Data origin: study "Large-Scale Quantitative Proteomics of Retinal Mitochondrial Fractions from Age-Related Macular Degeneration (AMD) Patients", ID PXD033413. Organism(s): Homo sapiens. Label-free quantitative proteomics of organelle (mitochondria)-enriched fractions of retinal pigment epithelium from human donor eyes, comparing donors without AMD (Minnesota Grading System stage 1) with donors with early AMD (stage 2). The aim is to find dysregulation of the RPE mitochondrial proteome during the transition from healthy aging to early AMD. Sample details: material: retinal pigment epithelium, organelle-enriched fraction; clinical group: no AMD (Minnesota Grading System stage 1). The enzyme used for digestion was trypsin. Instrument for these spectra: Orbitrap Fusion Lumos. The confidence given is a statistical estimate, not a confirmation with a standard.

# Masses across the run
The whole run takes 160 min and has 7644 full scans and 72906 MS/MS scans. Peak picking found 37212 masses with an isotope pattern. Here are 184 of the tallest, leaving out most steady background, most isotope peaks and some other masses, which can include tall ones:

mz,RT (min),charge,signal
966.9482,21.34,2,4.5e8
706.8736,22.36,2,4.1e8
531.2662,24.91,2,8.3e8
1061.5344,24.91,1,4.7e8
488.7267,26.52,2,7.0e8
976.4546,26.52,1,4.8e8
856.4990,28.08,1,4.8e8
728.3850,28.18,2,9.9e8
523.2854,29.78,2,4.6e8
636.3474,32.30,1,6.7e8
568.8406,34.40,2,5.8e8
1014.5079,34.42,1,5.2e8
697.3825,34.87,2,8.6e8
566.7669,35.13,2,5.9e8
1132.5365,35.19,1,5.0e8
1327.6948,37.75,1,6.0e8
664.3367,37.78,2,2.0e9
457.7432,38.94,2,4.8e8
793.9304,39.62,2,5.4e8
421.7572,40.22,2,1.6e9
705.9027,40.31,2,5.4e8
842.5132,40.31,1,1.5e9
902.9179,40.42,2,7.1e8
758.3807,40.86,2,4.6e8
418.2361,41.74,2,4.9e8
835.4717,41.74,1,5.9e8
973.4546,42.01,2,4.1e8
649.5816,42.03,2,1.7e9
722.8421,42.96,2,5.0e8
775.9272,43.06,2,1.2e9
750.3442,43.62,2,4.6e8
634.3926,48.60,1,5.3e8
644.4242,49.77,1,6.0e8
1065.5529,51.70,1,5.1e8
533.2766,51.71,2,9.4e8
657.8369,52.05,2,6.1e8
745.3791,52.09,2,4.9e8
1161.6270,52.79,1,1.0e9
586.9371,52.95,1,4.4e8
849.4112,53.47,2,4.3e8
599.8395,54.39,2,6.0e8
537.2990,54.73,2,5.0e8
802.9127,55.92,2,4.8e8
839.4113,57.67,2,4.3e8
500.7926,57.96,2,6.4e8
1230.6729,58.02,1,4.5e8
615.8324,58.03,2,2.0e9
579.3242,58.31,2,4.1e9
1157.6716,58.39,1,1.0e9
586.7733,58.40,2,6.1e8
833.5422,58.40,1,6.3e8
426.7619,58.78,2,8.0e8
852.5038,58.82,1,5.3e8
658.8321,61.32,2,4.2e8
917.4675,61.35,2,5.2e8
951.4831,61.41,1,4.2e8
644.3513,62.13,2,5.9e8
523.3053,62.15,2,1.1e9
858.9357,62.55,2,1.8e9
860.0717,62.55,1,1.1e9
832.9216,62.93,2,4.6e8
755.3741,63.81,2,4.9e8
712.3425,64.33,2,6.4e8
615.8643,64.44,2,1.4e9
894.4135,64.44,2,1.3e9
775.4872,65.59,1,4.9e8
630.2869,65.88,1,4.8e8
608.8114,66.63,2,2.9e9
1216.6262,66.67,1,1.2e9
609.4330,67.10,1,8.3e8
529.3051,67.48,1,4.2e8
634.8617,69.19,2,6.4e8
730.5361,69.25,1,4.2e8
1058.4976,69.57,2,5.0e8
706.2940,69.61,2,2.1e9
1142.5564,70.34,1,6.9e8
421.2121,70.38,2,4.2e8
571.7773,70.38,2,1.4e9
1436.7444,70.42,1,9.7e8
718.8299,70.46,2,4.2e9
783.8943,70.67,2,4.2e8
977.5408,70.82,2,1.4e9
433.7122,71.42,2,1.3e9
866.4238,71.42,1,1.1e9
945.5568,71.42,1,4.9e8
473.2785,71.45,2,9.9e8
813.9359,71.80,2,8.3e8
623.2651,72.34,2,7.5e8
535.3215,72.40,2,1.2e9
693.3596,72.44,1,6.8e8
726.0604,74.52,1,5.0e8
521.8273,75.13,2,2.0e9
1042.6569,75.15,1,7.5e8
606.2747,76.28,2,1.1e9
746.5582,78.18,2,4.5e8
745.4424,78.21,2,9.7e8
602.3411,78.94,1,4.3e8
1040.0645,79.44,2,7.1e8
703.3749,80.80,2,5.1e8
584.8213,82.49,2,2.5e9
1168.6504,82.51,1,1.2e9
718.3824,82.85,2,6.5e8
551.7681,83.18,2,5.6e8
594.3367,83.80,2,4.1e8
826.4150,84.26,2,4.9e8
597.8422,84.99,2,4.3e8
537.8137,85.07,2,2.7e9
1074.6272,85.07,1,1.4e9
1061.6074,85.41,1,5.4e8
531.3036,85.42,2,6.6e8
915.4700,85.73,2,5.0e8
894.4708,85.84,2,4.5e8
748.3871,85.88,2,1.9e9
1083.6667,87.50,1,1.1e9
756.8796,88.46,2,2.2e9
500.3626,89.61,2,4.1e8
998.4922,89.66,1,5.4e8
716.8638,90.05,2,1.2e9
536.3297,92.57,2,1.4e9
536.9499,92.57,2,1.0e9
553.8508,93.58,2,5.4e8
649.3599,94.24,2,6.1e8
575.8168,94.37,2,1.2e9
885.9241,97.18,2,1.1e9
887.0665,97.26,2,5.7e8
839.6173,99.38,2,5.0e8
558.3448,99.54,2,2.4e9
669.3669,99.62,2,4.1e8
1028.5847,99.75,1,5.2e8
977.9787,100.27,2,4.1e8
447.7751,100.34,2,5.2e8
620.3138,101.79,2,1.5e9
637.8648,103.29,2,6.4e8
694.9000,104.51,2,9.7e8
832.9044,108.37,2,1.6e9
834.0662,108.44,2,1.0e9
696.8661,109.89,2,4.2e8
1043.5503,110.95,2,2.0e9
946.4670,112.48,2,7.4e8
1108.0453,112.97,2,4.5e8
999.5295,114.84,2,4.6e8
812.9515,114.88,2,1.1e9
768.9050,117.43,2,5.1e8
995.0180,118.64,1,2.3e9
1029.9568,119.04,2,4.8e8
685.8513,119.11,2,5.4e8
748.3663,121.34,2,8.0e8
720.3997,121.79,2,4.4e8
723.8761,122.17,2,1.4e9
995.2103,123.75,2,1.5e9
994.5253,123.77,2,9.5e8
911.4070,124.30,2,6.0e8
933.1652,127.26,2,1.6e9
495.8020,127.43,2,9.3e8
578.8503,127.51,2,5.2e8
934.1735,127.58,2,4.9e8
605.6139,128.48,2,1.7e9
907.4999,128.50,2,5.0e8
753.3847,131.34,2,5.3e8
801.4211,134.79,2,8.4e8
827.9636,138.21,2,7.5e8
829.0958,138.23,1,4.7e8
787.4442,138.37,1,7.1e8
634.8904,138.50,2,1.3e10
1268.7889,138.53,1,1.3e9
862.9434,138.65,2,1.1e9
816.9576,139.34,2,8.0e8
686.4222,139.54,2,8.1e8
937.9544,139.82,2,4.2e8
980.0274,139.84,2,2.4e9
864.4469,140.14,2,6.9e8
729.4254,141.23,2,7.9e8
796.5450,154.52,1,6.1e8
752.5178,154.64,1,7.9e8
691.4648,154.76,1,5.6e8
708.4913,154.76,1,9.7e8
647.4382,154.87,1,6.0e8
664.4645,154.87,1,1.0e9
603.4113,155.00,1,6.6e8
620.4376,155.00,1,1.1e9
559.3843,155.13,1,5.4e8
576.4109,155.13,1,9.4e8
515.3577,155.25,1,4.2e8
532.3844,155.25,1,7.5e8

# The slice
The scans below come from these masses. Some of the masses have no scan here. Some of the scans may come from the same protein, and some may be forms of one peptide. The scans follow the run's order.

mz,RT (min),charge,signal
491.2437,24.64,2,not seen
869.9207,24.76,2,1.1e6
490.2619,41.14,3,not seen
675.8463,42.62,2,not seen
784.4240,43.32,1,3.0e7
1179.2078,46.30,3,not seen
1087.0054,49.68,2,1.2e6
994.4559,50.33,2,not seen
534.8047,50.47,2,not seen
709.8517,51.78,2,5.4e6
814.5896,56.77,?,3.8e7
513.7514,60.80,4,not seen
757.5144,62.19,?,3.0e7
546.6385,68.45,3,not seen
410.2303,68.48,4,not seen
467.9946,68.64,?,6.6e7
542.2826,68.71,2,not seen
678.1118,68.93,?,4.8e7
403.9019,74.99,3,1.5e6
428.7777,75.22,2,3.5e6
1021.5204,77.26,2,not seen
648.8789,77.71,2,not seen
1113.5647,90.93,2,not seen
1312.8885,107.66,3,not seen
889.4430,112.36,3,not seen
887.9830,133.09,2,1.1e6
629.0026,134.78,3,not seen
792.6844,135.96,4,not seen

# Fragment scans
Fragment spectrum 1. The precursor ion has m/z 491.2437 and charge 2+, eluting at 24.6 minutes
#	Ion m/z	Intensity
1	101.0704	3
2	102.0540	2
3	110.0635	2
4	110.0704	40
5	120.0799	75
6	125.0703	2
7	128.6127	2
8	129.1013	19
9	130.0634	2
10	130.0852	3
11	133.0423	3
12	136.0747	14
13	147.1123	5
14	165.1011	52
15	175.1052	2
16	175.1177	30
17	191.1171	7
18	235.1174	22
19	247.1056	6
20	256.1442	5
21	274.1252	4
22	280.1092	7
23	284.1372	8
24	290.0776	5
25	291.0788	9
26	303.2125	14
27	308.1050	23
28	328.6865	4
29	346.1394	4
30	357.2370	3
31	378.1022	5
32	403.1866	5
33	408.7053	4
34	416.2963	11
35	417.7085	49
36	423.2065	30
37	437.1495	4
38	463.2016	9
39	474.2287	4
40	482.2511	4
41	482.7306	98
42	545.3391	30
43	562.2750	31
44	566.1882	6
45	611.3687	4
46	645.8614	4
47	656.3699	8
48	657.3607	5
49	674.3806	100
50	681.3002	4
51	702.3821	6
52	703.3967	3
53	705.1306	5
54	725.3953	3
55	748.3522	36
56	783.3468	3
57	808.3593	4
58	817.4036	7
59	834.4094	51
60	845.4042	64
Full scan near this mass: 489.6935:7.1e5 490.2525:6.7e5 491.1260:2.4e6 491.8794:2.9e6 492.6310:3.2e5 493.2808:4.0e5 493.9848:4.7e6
Explained peaks: 102.0540 [Imm-E] | 120.0799 [Imm-F] | 133.0423 [Imm-C(cam)] | 175.1177 [y1] | 280.1092 [a2] | 290.0776 [int(C[+57.0215]E)] | 303.2125 [y2] | 308.1050 [b2] | 328.6865 [y5-H2O^2+] | 408.7053 [y6-H2O^2+] | 416.2963 [y3] | 417.7085 [y6^2+] | 437.1495 [b3] | 482.7306 [precursor-NH3^2+] | 545.3391 [y4] | 566.1882 [b4] | 656.3699 [y5-H2O] | 674.3806 [y5] | 834.4094 [y6]
Candidate sequences:
1. FC[+57.0215]EEIKR | 99%
From: Protein C-mannosyl-transferase DPY19L3 (DPY19L3, Q6ZPD9)

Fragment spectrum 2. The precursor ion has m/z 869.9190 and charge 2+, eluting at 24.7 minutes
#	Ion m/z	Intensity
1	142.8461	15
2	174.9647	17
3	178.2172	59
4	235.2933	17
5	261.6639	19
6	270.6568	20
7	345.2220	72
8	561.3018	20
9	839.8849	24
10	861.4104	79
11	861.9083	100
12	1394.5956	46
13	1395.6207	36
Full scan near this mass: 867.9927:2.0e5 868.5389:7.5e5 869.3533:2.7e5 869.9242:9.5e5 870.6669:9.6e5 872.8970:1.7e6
Explained peaks: 345.2220 [y3] | 561.3018 [y5] | 861.4104 [precursor-NH3^2+] | 861.9083 [precursor-NH3^2+ 13C] | 1394.5956 [b11]
Candidate sequences:
1. RQETENKYETDLGR | 60%
From: SH3 and multiple ankyrin repeat domains protein 2 (SHANK2, Q9UPX8), if the peptide is right

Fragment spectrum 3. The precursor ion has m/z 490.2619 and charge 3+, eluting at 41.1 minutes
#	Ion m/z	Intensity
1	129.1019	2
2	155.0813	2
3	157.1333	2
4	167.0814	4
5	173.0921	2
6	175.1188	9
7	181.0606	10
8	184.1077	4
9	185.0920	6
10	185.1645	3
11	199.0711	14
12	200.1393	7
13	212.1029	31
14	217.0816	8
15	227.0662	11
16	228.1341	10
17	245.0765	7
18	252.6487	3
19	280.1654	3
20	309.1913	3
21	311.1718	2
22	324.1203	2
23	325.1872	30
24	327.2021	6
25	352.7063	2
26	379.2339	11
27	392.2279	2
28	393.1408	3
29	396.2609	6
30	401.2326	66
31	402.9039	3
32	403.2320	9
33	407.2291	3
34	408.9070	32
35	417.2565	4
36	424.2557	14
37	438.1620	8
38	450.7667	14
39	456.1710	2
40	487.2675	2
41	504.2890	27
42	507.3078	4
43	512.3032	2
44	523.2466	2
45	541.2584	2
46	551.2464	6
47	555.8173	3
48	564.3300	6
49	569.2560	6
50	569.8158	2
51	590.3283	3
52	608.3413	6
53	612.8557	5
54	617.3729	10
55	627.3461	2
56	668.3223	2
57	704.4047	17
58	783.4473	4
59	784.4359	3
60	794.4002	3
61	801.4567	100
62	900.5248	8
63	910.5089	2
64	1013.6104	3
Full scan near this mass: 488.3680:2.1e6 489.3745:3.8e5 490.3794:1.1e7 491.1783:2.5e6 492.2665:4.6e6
Explained peaks: 167.0814 [int(PS-H2O)] | 175.1188 [y1] | 184.1077 [int(PN-CO)] | 185.0920 [int(PS)] | 200.1393 [int(NL-CO)] | 212.1029 [int(PN)] | 217.0816 [a2] | 227.0662 [b2-H2O] | 228.1341 [int(NL)] | 245.0765 [b2] | 252.6487 [y4^2+] | 309.1913 [y5^2+] | 324.1203 [b3-H2O] | 325.1872 [int(PNL)] | 327.2021 [int(NLV)] | 352.7063 [y6^2+] | 392.2279 [y7-H2O^2+] | 401.2326 [y7^2+] | 408.9070 [y11^3+] | 417.2565 [y3] | 424.2557 [int(PNLV)] | 438.1620 [b4-H2O] | 450.7667 [y8^2+] | 456.1710 [b4] | 504.2890 [y4] | 507.3078 [y9^2+] | 541.2584 [a5] | 551.2464 [b5-H2O] | 555.8173 [y10-NH3^2+] | 564.3300 [y10^2+] | 569.2560 [b5] | 608.3413 [int(PNLVPS)] | 612.8557 [y11^2+] | 617.3729 [y5] | 627.3461 [int(PSISNK)] | 668.3223 [b6] | 704.4047 [y6] | 783.4473 [y7-H2O] | 784.4359 [y7-NH3] | 801.4567 [y7] | 900.5248 [y8] | 1013.6104 [y9]
Candidate sequences:
1. EDPNLVPSISNKR | 99%
From: Cytochrome c oxidase subunit 5B, mitochondrial (COX5B, P10606)

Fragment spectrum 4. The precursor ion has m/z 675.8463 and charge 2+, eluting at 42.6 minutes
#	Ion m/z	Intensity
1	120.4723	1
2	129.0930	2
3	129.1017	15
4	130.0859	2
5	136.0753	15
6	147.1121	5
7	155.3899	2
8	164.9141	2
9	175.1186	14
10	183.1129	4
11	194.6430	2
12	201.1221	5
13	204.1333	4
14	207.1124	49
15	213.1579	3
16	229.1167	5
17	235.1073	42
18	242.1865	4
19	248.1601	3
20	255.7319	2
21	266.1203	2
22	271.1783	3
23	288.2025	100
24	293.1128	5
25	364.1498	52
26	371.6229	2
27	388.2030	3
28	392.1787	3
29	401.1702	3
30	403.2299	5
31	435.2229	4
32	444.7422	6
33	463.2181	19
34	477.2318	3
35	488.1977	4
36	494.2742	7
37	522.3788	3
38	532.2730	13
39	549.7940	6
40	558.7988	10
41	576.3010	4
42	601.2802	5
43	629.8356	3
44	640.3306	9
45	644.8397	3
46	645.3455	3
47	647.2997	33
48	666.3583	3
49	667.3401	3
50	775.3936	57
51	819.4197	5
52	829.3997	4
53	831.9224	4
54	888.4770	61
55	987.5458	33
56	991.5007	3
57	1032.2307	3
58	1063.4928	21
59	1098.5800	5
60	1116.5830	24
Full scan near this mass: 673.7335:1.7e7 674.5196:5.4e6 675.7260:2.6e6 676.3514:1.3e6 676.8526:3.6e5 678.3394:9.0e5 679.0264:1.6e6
Explained peaks: 136.0753 [Imm-Y] | 175.1186 [y1] | 201.1221 [int(EV-CO)] | 207.1124 [a2] | 213.1579 [int(VL)] | 229.1167 [int(EV)] | 235.1073 [b2] | 242.1865 [int(LK)] | 271.1783 [y2-NH3] | 288.2025 [y2] | 293.1128 [int(YE)] | 364.1498 [b3] | 388.2030 [y6^2+] | 392.1787 [int(YEV)] | 403.2299 [y3] | 435.2229 [a4] | 444.7422 [y7^2+] | 463.2181 [b4] | 488.1977 [int(KDED)] | 494.2742 [y8^2+] | 532.2730 [y4] | 549.7940 [y9-H2O^2+] | 558.7988 [y9^2+] | 576.3010 [b5] | 640.3306 [y10^2+] | 647.2997 [y5] | 667.3401 [precursor-NH3^2+] | 775.3936 [y6] | 819.4197 [b7] | 888.4770 [y7] | 987.5458 [y8] | 1063.4928 [b9] | 1098.5800 [y9-H2O] | 1116.5830 [y9]
Candidate sequences:
1. AYEVLKDEDLR | 99%
From: DnaJ homolog subfamily C member 10 (DNAJC10, Q8IXB1)

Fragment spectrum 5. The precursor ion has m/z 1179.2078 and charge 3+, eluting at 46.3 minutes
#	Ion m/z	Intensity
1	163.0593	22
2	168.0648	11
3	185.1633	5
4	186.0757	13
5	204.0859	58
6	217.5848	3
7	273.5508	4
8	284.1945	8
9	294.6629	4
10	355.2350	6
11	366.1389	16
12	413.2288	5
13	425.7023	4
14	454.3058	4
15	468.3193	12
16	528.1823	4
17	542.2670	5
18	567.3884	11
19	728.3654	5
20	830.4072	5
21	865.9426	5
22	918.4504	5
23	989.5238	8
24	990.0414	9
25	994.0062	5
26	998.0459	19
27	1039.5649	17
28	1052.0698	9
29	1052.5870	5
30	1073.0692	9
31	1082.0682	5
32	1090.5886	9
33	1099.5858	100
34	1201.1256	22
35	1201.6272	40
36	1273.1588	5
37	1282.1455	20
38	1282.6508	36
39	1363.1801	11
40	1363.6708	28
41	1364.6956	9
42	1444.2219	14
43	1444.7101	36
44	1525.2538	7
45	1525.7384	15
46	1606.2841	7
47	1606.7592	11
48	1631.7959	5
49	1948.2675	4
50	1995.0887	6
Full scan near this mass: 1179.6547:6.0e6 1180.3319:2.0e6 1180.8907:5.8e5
Explained peaks: 168.0648 [ox HexNAc-2H2O] | 185.1633 [a2] | 186.0757 [ox HexNAc-H2O] | 204.0859 [ox HexNAc] | 284.1945 [b3] | 355.2350 [int(VALA)] | 366.1389 [ox HexHexNAc] | 413.2288 [y3] | 468.3193 [b5] | 528.1823 [ox Hex2HexNAc] | 542.2670 [y4] | 567.3884 [b6] | 728.3654 [y6] | 998.0459 [Y0^2+] | 1099.5858 [Y1^2+] | 1201.1256 [Y2^2+] | 1201.6272 [Y2^2+ 13C] | 1282.1455 [Y3^2+] | 1282.6508 [Y3^2+ 13C] | 1363.1801 [Y4^2+] | 1363.6708 [Y4^2+ 13C] | 1444.2219 [Y5^2+] | 1995.0887 [Y0]
Candidate sequences:
1. LVALAVIDEKN[+1540.5285]TSVEHTR | 90%
From: Protein disulfide-isomerase TMX3 (TMX3, Q96JJ7)

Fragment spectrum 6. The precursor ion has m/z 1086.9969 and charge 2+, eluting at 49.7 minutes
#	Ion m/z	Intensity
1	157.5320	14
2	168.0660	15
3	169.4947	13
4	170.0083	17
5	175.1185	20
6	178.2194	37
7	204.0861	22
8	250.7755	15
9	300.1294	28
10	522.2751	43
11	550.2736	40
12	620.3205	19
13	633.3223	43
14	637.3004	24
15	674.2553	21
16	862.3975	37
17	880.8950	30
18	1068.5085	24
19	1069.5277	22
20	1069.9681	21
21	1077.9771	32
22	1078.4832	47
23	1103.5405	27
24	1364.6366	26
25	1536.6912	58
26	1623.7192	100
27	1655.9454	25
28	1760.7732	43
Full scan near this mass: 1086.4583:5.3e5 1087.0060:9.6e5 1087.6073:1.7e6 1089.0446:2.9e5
Explained peaks: 175.1185 [y1] | 300.1294 [b3] | 522.2751 [a5] | 550.2736 [b5] | 633.3223 [y5] | 637.3004 [b6] | 862.3975 [y7] | 880.8950 [y15^2+] | 1077.9771 [precursor-H2O^2+] | 1078.4832 [precursor-NH3^2+] | 1103.5405 [y9] | 1364.6366 [y11] | 1536.6912 [y13] | 1623.7192 [y14] | 1760.7732 [y15]
Candidate sequences:
1. ANNLHSGDNFQLNDSEIER | 99%
From: Oxysterol-binding protein-related protein 8 (OSBPL8, Q9BZF1)

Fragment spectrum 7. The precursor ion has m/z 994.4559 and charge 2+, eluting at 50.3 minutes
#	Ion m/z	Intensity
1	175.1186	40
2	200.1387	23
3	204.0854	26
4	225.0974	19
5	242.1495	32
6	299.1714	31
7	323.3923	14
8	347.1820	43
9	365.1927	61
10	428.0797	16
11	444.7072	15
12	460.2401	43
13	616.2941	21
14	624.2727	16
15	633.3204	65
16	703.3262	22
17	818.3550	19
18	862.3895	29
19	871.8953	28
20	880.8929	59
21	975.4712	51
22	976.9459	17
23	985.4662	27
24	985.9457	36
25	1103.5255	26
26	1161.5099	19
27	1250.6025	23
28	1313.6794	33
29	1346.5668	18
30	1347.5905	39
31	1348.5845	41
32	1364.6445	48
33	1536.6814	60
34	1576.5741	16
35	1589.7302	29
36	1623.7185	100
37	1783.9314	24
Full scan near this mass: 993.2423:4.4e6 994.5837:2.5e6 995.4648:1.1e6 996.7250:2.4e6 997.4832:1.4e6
Compared with scan 6, this peptide measures about 185.08 Da lighter. Shared peaks include scan 6's y1, y5, y7, y9, y11, y13, y14 and y15^2+. Moved by the same mass: scan 6's b5 to 365.1927 (b3 here).
Explained peaks: 175.1186 [y1] | 200.1387 [a2] | 225.0974 [int(HS)] | 242.1495 [int(QL)] | 347.1820 [b3-H2O] | 365.1927 [b3] | 616.2941 [y5-NH3] | 624.2727 [b6] | 633.3204 [y5] | 862.3895 [y7] | 871.8953 [y15-H2O^2+] | 880.8929 [y15^2+] | 975.4712 [y8] | 985.9457 [precursor-NH3^2+] | 1103.5255 [y9] | 1250.6025 [y10] | 1364.6445 [y11] | 1536.6814 [y13] | 1623.7185 [y14]
Candidate sequences:
1. NLHSGDNFQLNDSEIER | 99%
From: Oxysterol-binding protein-related protein 8 (OSBPL8, Q9BZF1)

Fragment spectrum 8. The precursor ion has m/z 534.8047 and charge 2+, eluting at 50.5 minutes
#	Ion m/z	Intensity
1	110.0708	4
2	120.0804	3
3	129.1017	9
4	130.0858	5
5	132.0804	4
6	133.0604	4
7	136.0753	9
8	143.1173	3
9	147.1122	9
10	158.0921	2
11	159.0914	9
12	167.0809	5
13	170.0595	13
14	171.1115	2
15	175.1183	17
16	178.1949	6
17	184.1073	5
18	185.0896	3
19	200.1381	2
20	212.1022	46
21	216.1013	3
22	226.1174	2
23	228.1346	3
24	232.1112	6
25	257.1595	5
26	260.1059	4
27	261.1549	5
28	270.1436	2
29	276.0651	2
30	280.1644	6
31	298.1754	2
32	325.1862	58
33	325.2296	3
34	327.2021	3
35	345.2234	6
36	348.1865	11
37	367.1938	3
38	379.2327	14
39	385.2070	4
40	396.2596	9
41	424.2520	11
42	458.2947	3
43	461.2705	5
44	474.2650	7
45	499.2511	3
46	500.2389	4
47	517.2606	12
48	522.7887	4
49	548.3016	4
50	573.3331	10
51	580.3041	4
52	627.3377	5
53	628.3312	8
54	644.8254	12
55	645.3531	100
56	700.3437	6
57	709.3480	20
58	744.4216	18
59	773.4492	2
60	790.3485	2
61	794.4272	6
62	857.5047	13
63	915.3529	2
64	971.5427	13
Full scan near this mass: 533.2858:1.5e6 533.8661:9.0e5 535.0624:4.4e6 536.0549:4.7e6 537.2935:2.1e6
Explained peaks: 129.1017 [y1-H2O] | 130.0858 [y1-NH3] | 147.1122 [y1] | 167.0809 [int(PS-H2O)] | 184.1073 [a2] | 185.0896 [int(PS)] | 200.1381 [int(NL-CO)] | 212.1022 [b2] | 228.1346 [int(NL)] | 261.1549 [y2] | 280.1644 [int(PSI-H2O)] | 298.1754 [int(PSI)] | 325.1862 [b3] | 327.2021 [int(NLV)] | 348.1865 [y3] | 385.2070 [int(PSIS)] | 396.2596 [a4] | 424.2520 [b4] | 461.2705 [y4] | 499.2511 [int(PSISN)] | 548.3016 [y5] | 627.3377 [y6-H2O] | 628.3312 [y6-NH3] | 645.3531 [y6] | 744.4216 [y7] | 857.5047 [y8] | 971.5427 [y9]
Candidate sequences:
1. PNLVPSISNK | 99%
From: Cytochrome c oxidase subunit 5B, mitochondrial (COX5B, P10606)

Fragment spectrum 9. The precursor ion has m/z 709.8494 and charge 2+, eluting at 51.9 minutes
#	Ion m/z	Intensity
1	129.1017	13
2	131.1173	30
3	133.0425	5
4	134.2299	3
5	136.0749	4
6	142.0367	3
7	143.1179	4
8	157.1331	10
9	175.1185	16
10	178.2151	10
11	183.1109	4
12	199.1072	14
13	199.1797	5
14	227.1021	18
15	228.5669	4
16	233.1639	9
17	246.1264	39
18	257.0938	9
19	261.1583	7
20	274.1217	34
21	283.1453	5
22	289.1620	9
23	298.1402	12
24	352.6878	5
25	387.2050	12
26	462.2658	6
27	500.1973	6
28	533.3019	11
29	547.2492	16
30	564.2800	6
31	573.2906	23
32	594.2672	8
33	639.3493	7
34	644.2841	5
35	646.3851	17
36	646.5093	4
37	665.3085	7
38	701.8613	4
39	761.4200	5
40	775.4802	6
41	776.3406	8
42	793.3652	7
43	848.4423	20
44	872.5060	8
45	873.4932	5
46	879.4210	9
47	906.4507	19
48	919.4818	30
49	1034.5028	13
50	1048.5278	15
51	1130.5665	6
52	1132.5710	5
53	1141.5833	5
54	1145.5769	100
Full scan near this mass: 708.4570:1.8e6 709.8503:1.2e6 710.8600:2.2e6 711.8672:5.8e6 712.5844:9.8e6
Explained peaks: 133.0425 [Imm-C(cam)] | 175.1185 [y1] | 199.1072 [int(PE-CO)] | 227.1021 [int(PE)] | 246.1264 [a2] | 274.1217 [b2] | 298.1402 [int(PEA)] | 462.2658 [y4] | 500.1973 [int(PEASD)] | 533.3019 [y5] | 564.2800 [y11-H2O^2+] | 573.2906 [y11^2+] | 646.3851 [y6] | 761.4200 [y7] | 848.4423 [y8] | 919.4818 [y9] | 1048.5278 [y10] | 1145.5769 [y11]
Candidate sequences:
1. LC[+57.0215]PEASDIATSVR | 99%
From: RUN and FYVE domain-containing protein 1 (RUFY1, Q96T51)

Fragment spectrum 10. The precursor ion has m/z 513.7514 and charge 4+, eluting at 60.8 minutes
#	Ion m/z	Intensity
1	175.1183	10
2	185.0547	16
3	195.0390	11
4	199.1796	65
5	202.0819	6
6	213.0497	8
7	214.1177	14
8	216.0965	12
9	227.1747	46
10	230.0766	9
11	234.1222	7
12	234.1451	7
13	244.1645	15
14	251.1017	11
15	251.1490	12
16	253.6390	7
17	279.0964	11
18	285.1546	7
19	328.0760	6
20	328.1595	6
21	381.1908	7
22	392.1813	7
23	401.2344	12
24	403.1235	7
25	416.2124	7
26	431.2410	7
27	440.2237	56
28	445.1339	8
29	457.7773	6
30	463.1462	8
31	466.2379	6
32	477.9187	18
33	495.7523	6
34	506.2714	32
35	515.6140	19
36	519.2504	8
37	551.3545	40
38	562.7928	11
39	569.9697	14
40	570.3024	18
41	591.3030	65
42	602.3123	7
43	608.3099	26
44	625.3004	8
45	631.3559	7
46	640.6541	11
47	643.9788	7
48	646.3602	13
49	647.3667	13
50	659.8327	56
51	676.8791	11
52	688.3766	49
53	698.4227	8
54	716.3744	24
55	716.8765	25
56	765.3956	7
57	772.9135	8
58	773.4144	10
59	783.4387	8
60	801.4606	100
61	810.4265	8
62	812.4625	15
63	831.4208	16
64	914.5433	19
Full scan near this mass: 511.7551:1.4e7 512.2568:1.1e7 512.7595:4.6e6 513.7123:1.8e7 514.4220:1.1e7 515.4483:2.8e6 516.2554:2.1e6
Explained peaks: 175.1183 [y1] | 202.0819 [a2] | 213.0497 [b2-NH3] | 230.0766 [b2] | 253.6390 [y4^2+] | 328.0760 [b3-NH3] | 392.1813 [int(DYL)] | 416.2124 [y7^2+] | 440.2237 [y11^3+] | 477.9187 [y12^3+] | 506.2714 [y4] | 515.6140 [y13^3+] | 562.7928 [y9^2+] | 569.9697 [y14^3+] | 570.3024 [y14^3+ 13C] | 591.3030 [y10^2+] | 608.3099 [y15^3+] | 659.8327 [y11^2+] | 716.3744 [y12^2+] | 716.8765 [y12^2+ 13C] | 772.9135 [y13^2+] | 773.4144 [y13^2+ 13C] | 831.4208 [y7]
Candidate sequences:
1. DNDYLLHGHRPPMPSFR | 99%
From: Adiponectin receptor protein 1 (ADIPOR1, Q96A54)

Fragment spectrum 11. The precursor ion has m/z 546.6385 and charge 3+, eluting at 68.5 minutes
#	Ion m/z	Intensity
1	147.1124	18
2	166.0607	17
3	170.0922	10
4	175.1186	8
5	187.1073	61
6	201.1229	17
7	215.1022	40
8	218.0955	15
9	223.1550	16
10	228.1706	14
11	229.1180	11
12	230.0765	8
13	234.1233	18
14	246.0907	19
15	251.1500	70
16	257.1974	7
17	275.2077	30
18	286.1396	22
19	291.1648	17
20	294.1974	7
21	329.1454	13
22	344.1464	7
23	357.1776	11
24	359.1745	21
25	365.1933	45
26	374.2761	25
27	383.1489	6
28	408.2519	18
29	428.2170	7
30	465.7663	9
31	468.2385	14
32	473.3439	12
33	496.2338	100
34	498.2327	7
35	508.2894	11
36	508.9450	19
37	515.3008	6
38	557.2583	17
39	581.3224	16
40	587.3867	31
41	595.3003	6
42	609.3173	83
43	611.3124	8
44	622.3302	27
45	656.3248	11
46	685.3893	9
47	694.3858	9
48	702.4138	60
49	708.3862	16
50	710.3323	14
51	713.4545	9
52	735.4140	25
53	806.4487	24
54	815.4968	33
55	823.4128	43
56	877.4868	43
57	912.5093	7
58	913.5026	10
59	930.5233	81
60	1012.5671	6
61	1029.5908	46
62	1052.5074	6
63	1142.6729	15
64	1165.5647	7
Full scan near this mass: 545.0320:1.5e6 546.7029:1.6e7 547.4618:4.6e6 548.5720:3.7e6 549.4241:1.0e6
Explained peaks: 147.1124 [y1] | 187.1073 [int(VD-CO)] | 201.1229 [int(DL-CO)] | 215.1022 [int(VD)] | 218.0955 [int(NM-CO)] | 223.1550 [a2] | 228.1706 [int(VK)] | 229.1180 [int(DL)] | 230.0765 [int(DN)] | 246.0907 [int(NM)] | 251.1500 [b2] | 257.1974 [y2-H2O] | 275.2077 [y2] | 294.1974 [y5^2+] | 329.1454 [int(DNV)] | 344.1464 [int(DLD)] | 359.1745 [int(NMI)] | 365.1933 [b3] | 374.2761 [y3] | 383.1489 [int(HNM)] | 408.2519 [y7^2+] | 428.2170 [int(DNVV)] | 465.7663 [y8^2+] | 468.2385 [a4] | 473.3439 [y4] | 496.2338 [b4] | 508.9450 [y13^3+] | 515.3008 [y9^2+] | 581.3224 [a5] | 587.3867 [y5] | 609.3173 [b5] | 685.3893 [y6-NH3] | 694.3858 [y12^2+] | 702.4138 [y6] | 708.3862 [b6] | 815.4968 [y7] | 823.4128 [b7] | 912.5093 [y8-H2O] | 913.5026 [y8-NH3] | 930.5233 [y8] | 1012.5671 [y9-NH3] | 1029.5908 [y9] | 1142.6729 [y10] | 1165.5647 [b10]
Candidate sequences:
1. LHNMIVDLDNVVKK | 99%
From: MICOS complex subunit MIC60 (IMMT, Q16891)

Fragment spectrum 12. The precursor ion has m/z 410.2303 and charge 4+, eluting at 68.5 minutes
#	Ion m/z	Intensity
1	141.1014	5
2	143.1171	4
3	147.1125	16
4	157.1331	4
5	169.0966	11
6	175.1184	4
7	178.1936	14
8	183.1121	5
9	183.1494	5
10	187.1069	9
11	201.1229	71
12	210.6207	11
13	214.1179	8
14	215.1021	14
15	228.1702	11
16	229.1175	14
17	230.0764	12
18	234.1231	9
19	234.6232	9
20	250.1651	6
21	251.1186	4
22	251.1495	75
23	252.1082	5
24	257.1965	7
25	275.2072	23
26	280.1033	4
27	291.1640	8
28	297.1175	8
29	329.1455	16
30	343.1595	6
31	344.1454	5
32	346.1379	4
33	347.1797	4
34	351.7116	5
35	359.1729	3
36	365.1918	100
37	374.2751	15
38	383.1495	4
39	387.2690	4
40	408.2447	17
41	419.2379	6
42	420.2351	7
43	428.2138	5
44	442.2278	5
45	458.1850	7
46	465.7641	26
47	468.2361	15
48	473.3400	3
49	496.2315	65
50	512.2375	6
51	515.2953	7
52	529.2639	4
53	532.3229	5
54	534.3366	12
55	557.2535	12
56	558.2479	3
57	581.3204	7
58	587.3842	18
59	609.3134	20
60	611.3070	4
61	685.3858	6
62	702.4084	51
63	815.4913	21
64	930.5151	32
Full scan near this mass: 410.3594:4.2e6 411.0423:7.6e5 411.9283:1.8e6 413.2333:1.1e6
The same neutral mass as scan 11, at another charge and at about the same time. The peaks in common include that scan's y3, y4, y5, y6, y7, y8, y8^2+ and y9^2+.
Explained peaks: 147.1125 [y1] | 187.1069 [int(VD-CO)] | 201.1229 [int(DL-CO)] | 214.1179 [int(NV)] | 215.1021 [int(VD)] | 228.1702 [int(VK)] | 229.1175 [int(DL)] | 230.0764 [int(DN)] | 251.1495 [b2] | 252.1082 [int(HN)] | 257.1965 [y2-H2O] | 275.2072 [y2] | 329.1455 [int(DNV)] | 343.1595 [int(LDN)] | 344.1454 [int(DLD)] | 347.1797 [b3-H2O] | 351.7116 [y6^2+] | 359.1729 [int(NMI)] | 365.1918 [b3] | 374.2751 [y3] | 383.1495 [int(HNM)] | 428.2138 [int(DNVV)] | 442.2278 [int(LDNV)] | 458.1850 [int(DLDN)] | 465.7641 [y8^2+] | 468.2361 [a4] | 473.3400 [y4] | 496.2315 [b4] | 515.2953 [y9^2+] | 581.3204 [a5] | 587.3842 [y5] | 609.3134 [b5] | 685.3858 [y6-NH3] | 702.4084 [y6] | 815.4913 [y7] | 930.5151 [y8]
Candidate sequences:
1. LHNMIVDLDNVVKK | 99%
From: MICOS complex subunit MIC60 (IMMT, Q16891)

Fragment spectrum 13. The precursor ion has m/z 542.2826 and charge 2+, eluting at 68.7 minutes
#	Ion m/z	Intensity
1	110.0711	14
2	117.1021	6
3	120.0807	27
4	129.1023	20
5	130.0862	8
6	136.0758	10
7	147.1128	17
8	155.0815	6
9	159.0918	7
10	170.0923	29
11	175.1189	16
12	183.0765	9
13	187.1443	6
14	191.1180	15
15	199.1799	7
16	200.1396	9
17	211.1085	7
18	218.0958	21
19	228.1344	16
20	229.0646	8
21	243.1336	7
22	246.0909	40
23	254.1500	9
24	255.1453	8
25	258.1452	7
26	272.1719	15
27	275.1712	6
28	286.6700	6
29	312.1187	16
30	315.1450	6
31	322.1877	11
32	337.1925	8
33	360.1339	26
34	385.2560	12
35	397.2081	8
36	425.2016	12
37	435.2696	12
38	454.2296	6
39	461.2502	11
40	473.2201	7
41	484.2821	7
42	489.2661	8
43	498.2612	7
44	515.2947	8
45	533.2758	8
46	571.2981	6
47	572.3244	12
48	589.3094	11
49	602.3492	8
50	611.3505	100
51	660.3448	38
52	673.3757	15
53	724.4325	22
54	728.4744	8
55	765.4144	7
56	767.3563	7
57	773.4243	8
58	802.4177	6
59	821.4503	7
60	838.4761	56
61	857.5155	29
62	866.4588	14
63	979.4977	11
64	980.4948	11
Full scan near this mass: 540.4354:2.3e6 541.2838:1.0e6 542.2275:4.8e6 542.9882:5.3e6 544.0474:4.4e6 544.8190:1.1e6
Explained peaks: 175.1189 [y1] | 218.0958 [a2] | 229.0646 [b2-NH3] | 246.0909 [b2] | 255.1453 [y2-NH3] | 272.1719 [y2] | 360.1339 [b3] | 385.2560 [y3] | 454.2296 [int(NLPE)] | 473.2201 [b4] | 533.2758 [precursor-H2O^2+] | 611.3505 [y5] | 724.4325 [y6] | 821.4503 [y7-NH3] | 838.4761 [y7]
Candidate sequences:
1. NMNLPEIPR | 99%
From: AP-3 complex subunit sigma-1 (AP3S1, Q92572)
Likely co-fragmented peptide: AFTYINLDK [z=2] - 147.1128 [y1] | 489.2661 [y4] | 602.3492 [y5] | 765.4144 [y6] | 866.4588 [y7]

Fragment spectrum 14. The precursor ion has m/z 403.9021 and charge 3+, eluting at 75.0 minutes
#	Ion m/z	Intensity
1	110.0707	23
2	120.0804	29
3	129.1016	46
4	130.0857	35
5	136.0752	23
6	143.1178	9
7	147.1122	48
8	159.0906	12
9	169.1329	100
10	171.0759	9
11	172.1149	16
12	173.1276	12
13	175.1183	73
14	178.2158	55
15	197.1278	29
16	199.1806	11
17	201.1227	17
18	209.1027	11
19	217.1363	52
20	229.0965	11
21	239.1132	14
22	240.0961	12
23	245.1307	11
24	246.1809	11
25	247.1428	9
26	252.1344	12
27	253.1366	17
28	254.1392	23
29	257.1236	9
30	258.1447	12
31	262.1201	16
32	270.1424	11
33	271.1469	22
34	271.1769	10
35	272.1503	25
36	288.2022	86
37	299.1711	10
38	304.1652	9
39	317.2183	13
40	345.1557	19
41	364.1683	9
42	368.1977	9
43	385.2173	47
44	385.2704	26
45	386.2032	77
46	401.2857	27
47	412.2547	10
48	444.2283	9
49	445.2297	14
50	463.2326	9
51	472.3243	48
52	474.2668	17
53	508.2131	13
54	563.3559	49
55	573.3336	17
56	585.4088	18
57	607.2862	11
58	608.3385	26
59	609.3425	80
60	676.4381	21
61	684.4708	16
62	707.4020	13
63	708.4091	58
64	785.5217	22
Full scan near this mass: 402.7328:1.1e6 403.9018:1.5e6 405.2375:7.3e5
Explained peaks: 110.0707 [Imm-H] | 175.1183 [y1] | 271.1769 [y2-NH3] | 288.2022 [y2] | 401.2857 [y3] | 472.3243 [y4] | 508.2131 [b5-H2O] | 585.4088 [y5] | 607.2862 [b6-H2O] | 684.4708 [y6] | 785.5217 [y7]
Candidate sequences:
1. TDAHTVLALIR | 99%
From: Transmembrane protein 151A (TMEM151A, Q8N4L1)

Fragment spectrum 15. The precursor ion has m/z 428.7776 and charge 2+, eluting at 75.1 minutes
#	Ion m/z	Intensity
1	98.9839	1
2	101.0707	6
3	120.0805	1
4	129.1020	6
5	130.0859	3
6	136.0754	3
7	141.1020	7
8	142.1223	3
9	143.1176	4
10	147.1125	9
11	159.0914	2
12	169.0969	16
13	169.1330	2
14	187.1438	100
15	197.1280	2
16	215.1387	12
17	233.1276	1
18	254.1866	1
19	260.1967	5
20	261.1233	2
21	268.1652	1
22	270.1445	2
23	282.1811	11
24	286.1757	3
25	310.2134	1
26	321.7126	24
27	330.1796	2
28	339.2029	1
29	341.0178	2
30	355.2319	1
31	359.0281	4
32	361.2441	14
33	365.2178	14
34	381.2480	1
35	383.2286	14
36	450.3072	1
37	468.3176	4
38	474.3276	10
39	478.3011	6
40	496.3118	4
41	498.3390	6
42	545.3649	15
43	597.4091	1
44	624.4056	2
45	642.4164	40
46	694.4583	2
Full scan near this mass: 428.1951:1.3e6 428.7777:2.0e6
Explained peaks: 129.1020 [y1-H2O] | 130.0859 [y1-NH3] | 141.1020 [a2] | 147.1125 [y1] | 169.0969 [b2] | 260.1967 [y2] | 270.1445 [b3] | 355.2319 [a4] | 365.2178 [b4-H2O] | 383.2286 [b4] | 474.3276 [y4]
Candidate sequences:
1. APTLTLLK | 75%
2. APTLLTLK | 25%
From: Ras-like protein family member 12 (RASL12, Q9NYN1), if the peptide is right

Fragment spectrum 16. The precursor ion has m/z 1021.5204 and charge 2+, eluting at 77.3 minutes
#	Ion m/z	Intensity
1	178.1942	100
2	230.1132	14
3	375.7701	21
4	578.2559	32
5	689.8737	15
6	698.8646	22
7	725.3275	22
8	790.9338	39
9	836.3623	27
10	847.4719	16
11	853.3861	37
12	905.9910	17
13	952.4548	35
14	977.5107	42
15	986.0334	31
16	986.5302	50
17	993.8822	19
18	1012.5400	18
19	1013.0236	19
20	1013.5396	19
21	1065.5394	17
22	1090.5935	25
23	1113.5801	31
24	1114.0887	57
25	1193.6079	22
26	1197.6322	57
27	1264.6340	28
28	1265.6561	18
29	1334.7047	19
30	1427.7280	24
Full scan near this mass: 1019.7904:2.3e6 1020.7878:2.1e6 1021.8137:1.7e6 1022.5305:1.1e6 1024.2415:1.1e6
Explained peaks: 578.2559 [y5] | 725.3275 [y6] | 836.3623 [y7-NH3] | 853.3861 [y7] | 952.4548 [y8] | 977.5107 [b9] | 1065.5394 [y9] | 1090.5935 [b10] | 1193.6079 [y10] | 1264.6340 [y11]
Candidate sequences:
1. KVTQSAYAQIVQFGMNEK | 90%
From: Mitochondrial inner membrane m-AAA protease component AFG3L2 (AFG3L2, Q9Y4W6)

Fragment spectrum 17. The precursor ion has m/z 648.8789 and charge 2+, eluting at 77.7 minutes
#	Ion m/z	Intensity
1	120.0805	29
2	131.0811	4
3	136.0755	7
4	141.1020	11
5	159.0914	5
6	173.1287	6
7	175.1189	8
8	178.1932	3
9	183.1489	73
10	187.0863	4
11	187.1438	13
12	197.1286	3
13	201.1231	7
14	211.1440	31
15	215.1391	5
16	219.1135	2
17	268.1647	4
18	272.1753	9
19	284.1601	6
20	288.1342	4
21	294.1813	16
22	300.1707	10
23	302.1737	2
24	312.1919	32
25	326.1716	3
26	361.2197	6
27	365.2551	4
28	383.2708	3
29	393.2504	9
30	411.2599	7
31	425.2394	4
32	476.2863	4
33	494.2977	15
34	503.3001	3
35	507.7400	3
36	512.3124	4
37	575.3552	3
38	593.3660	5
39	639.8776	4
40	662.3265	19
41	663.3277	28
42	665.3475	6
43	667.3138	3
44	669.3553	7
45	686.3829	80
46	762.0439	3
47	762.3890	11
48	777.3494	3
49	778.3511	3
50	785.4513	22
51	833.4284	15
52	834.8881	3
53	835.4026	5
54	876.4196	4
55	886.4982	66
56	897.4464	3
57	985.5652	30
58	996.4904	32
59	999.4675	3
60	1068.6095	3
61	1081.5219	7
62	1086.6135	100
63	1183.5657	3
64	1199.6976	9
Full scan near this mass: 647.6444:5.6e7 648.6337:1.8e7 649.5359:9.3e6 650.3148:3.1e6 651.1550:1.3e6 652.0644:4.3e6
Explained peaks: 173.1287 [int(TV-CO)] | 175.1189 [y1] | 183.1489 [a2] | 187.1438 [int(IT-CO)] | 197.1286 [int(VP)] | 201.1231 [int(TV)] | 211.1440 [b2] | 215.1391 [int(IT)] | 284.1601 [int(TVT-H2O)] | 294.1813 [b3-H2O] | 302.1737 [int(TVT)] | 312.1919 [b3] | 326.1716 [int(PVE)] | 361.2197 [y3] | 393.2504 [b4-H2O] | 411.2599 [b4] | 425.2394 [int(VPVE)] | 494.2977 [b5-H2O] | 512.3124 [b5] | 593.3660 [b6-H2O] | 639.8776 [precursor-H2O^2+] | 669.3553 [y6-NH3] | 686.3829 [y6] | 785.4513 [y7] | 886.4982 [y8] | 985.5652 [y9] | 1068.6095 [y10-H2O] | 1086.6135 [y10] | 1199.6976 [y11]
Candidate sequences:
1. PITVTVPVEVSR | 99%
From: Clusterin (CLU, P10909)

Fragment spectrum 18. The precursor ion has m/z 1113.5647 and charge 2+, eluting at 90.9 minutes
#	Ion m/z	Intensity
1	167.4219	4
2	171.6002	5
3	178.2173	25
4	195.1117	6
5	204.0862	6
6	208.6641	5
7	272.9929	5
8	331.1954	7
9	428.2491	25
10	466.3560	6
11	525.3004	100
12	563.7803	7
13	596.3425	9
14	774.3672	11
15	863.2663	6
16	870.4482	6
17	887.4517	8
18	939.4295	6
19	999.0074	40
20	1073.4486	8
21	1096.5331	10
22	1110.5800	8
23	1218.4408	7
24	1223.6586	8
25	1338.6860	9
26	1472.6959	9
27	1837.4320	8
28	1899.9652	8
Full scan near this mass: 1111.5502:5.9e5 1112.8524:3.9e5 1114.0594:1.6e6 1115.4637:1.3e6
Explained peaks: 195.1117 [int(PP)] | 331.1954 [y3] | 428.2491 [y4] | 525.3004 [y5] | 596.3425 [y6] | 999.0074 [y19^2+] | 1110.5800 [y11] | 1223.6586 [y12] | 1338.6860 [y13] | 1899.9652 [y18]
Candidate sequences:
1. AASPPSYTLDLGESQLAPPPSK | 90%
From: Striatin-interacting protein 2 (STRIP2, Q9ULQ0)

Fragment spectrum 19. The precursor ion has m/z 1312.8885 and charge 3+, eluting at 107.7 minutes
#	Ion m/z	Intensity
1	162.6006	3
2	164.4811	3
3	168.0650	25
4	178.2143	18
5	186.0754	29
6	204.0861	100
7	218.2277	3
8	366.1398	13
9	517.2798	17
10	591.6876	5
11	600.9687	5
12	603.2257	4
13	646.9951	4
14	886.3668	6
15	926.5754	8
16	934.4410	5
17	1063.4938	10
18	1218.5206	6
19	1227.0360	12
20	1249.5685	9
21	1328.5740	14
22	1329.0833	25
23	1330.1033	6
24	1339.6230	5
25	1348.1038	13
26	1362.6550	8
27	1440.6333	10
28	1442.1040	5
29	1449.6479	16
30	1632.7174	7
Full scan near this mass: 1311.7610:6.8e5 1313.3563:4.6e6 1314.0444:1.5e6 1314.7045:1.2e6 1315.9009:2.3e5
Explained peaks: 168.0650 [ox HexNAc-2H2O] | 186.0754 [ox HexNAc-H2O] | 204.0861 [ox HexNAc] | 366.1398 [ox HexHexNAc] | 517.2798 [y4] | 934.4410 [y7] | 1063.4938 [y8] | 1218.5206 [b20^2+] | 1227.0360 [y20^2+] | 1249.5685 [y9] | 1348.1038 [Y0^2+] | 1362.6550 [y10] | 1449.6479 [Y1^2+] | 1632.7174 [b14]
Candidate sequences:
1. ELPGVC[+57.0215]NETMMALWEEC[+57.0215]KPC[+57.0215]LK with an N-glycan of about 1241 Da, composition not settled | 90%
From: Clusterin (CLU, P10909)

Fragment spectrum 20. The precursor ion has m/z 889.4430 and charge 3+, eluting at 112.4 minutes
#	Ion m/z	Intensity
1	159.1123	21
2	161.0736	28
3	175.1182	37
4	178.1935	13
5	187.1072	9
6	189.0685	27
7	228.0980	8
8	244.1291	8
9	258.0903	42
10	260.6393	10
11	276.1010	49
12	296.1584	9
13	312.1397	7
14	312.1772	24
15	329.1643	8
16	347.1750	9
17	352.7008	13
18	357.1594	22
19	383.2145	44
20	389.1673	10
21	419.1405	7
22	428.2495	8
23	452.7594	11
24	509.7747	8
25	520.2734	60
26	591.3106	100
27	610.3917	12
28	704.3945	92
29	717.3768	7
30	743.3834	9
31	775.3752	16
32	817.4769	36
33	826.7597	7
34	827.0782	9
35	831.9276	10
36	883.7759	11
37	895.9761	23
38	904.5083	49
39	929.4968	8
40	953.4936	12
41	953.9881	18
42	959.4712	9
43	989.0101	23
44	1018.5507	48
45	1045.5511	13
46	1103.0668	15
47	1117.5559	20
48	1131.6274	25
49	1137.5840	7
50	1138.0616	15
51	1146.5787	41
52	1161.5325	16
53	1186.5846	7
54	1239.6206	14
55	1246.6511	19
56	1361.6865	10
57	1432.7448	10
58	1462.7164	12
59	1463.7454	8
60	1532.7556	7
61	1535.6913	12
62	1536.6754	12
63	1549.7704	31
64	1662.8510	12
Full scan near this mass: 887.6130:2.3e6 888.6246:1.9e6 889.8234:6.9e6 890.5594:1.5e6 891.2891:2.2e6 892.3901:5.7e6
Explained peaks: 159.1123 [int(SV-CO)] | 161.0736 [a2] | 175.1182 [y1] | 187.1072 [int(SV)] | 189.0685 [b2] | 244.1291 [int(DK)] | 258.0903 [b3-H2O] | 260.6393 [y4^2+] | 276.1010 [b3] | 296.1584 [y5^2+] | 312.1772 [y2] | 352.7008 [y6^2+] | 357.1594 [b4-H2O] | 383.2145 [y3] | 389.1673 [int(SVSD)] | 419.1405 [int(STDD)] | 428.2495 [int(LADK)] | 452.7594 [y8^2+] | 509.7747 [y9^2+] | 520.2734 [y4] | 591.3106 [y5] | 704.3945 [y6] | 817.4769 [y7] | 826.7597 [y23^3+] | 831.9276 [y15^2+] | 883.7759 [precursor-NH3^3+] | 895.9761 [y16^2+] | 904.5083 [y8] | 953.4936 [y17^2+] | 953.9881 [y17^2+ 13C] | 989.0101 [y18^2+] | 1018.5507 [y9] | 1045.5511 [y19^2+] | 1103.0668 [y20^2+] | 1117.5559 [b11] | 1131.6274 [y10] | 1137.5840 [y21-H2O^2+] | 1138.0616 [y21-NH3^2+] | 1146.5787 [y21^2+] | 1186.5846 [b12-H2O] | 1239.6206 [y23^2+] | 1246.6511 [y11] | 1361.6865 [y12] | 1532.7556 [y14-NH3] | 1535.6913 [b15] | 1549.7704 [y14] | 1662.8510 [y15]
Candidate sequences:
1. GMSVSDLADKLSTDDLNSLIAHAHR | 99%
From: MICOS complex subunit MIC60 (IMMT, Q16891)

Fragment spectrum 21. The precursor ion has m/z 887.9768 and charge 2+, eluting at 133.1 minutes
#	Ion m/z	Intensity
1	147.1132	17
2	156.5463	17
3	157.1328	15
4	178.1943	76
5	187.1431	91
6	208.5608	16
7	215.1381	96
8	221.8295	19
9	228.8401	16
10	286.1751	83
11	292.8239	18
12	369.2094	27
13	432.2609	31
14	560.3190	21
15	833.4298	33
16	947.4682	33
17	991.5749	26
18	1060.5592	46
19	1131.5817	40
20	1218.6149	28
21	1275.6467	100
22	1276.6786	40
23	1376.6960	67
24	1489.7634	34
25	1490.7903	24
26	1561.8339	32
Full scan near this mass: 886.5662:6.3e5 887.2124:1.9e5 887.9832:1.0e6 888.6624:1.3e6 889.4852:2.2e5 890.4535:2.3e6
Explained peaks: 147.1132 [y1] | 187.1431 [a2] | 215.1381 [b2] | 286.1751 [b3] | 432.2609 [y3] | 560.3190 [y5] | 833.4298 [y7] | 947.4682 [y8] | 1060.5592 [y9] | 1131.5817 [y10] | 1218.6149 [y11] | 1275.6467 [y12] | 1376.6960 [y13] | 1489.7634 [y14]
Candidate sequences:
1. TIALTGSALNC[+57.0215]LGAWVK | 99%
From: Choline/ethanolamine transporter FLVCR2 (FLVCR2, Q9UPI3)

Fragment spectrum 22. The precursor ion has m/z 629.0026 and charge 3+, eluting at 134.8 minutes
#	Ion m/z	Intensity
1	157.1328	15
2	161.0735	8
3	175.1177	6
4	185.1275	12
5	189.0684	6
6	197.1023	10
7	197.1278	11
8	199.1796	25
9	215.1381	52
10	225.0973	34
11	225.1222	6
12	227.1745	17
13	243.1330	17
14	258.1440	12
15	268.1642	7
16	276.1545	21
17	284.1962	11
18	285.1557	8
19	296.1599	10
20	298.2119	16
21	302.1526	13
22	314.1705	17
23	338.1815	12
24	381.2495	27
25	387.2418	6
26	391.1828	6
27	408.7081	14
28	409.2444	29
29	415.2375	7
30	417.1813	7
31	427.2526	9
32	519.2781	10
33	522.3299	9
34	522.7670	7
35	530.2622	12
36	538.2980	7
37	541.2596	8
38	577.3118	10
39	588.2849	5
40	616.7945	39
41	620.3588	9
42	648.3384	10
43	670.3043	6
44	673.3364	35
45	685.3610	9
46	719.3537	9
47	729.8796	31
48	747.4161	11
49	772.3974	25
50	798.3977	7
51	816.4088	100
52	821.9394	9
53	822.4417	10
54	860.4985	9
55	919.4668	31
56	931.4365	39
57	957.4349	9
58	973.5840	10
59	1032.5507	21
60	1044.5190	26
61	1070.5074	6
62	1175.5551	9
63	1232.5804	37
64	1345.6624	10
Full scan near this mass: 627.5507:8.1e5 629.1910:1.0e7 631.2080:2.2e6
Explained peaks: 157.1328 [int(LA-CO)] | 161.0735 [int(GM-CO)] | 185.1275 [int(LA)] | 189.0684 [int(GM)] | 199.1796 [int(IL-CO)] | 215.1381 [a2] | 225.1222 [b2-H2O] | 227.1745 [int(IL)] | 243.1330 [b2] | 258.1440 [y2-H2O] | 276.1545 [y2] | 284.1962 [int(LLG)] | 296.1599 [b3-H2O] | 298.2119 [int(LAI)] | 302.1526 [int(LGM)] | 314.1705 [b3] | 391.1828 [y3] | 408.7081 [y7^2+] | 409.2444 [b4-H2O] | 415.2375 [int(LLGM)] | 417.1813 [int(GMLD)] | 427.2526 [b4] | 519.2781 [y4] | 522.3299 [b5-H2O] | 522.7670 [y9^2+] | 541.2596 [int(PAEKD)] | 588.2849 [y10^2+] | 616.7945 [y11^2+] | 670.3043 [int(PAEKDE)] | 673.3364 [y12^2+] | 719.3537 [y6] | 729.8796 [y13^2+] | 798.3977 [y7-H2O] | 816.4088 [y7] | 821.9394 [y15^2+] | 822.4417 [y15^2+ 13C] | 931.4365 [y8] | 1044.5190 [y9] | 1175.5551 [y10] | 1232.5804 [y11] | 1345.6624 [y12]
Candidate sequences:
1. ELAILLGMLDPAEKDEK | 99%
From: Peroxiredoxin-6 (PRDX6, P30041)
Likely co-fragmented peptide: QGVLLVAPWFK [z=2] - 285.1557 [b3] | 577.3118 [y4] | 747.4161 [y6] | 860.4985 [y7] | 973.5840 [y8]

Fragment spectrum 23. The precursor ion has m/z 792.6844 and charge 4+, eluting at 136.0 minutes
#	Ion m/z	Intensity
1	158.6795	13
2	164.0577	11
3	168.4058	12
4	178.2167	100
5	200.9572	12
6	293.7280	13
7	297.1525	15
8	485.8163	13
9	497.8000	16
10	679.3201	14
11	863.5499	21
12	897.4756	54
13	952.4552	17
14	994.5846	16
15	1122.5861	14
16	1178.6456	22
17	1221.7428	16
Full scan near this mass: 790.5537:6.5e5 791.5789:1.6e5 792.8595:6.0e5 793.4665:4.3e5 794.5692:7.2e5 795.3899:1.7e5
Explained peaks: 297.1525 [int(QPA)] | 497.8000 [b9^2+] | 863.5499 [b8] | 897.4756 [y8] | 994.5846 [b9] | 1178.6456 [y11]
Candidate sequences:
1. RIINLGPVMLISEEQPAQPALPIQPEGTR | 60%
From: Type 2 phosphatidylinositol 4,5-bisphosphate 4-phosphatase (PIP4P2, Q8N4L2), if the peptide is right

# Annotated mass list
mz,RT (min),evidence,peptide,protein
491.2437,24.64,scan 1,FC[+57.0215]EEIKR,DPY19L3
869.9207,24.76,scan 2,RQETENKYETDLGR (uncertain),"SHANK2, if the peptide is right"
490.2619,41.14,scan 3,EDPNLVPSISNKR,COX5B
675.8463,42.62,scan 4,AYEVLKDEDLR,DNAJC10
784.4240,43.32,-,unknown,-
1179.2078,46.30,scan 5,LVALAVIDEKN[+1540.5285]TSVEHTR,TMX3
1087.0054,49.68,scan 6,ANNLHSGDNFQLNDSEIER,OSBPL8
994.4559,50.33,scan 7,NLHSGDNFQLNDSEIER,OSBPL8
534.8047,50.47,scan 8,PNLVPSISNK,COX5B
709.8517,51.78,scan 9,LC[+57.0215]PEASDIATSVR,RUFY1
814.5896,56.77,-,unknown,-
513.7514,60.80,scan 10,DNDYLLHGHRPPMPSFR,ADIPOR1
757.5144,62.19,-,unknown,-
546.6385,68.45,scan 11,LHNMIVDLDNVVKK,IMMT
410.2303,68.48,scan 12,LHNMIVDLDNVVKK,IMMT
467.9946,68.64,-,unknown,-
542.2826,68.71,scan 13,NMNLPEIPR,AP3S1
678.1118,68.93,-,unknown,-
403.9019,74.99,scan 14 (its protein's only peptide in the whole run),TDAHTVLALIR,TMEM151A (rests on one peptide)
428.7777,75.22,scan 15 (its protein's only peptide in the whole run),APTLTLLK (uncertain),"RASL12, if the peptide is right (rests on one peptide)"
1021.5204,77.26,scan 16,KVTQSAYAQIVQFGMNEK,AFG3L2
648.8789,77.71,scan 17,PITVTVPVEVSR,CLU
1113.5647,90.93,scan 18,AASPPSYTLDLGESQLAPPPSK,STRIP2
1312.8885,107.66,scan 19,"ELPGVC[+57.0215]NETMMALWEEC[+57.0215]KPC[+57.0215]LK with an N-glycan of about 1241 Da, composition not settled",CLU
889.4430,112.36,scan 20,GMSVSDLADKLSTDDLNSLIAHAHR,IMMT
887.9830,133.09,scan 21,TIALTGSALNC[+57.0215]LGAWVK,FLVCR2
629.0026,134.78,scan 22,ELAILLGMLDPAEKDEK,PRDX6
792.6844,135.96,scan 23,RIINLGPVMLISEEQPAQPALPIQPEGTR (uncertain),"PIP4P2, if the peptide is right"

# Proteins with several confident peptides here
- Scans 3 and 8: 2 peptides of Cytochrome c oxidase subunit 5B, mitochondrial (COX5B, P10606). These scans cover residues 75-87 of its 129 residues.
- Scans 6 and 7: 2 peptides of Oxysterol-binding protein-related protein 8 (OSBPL8, Q9BZF1). These scans cover residues 300-318 of its 889 residues.
- Scans 11, 12 and 20: 2 peptides of MICOS complex subunit MIC60 (IMMT, Q16891). These scans cover residues 331-344 and 386-410 of its 758 residues.
- Scans 17 and 19: 2 peptides of Clusterin (CLU, P10909). These scans cover residues 97-118 and 414-425 of its 449 residues.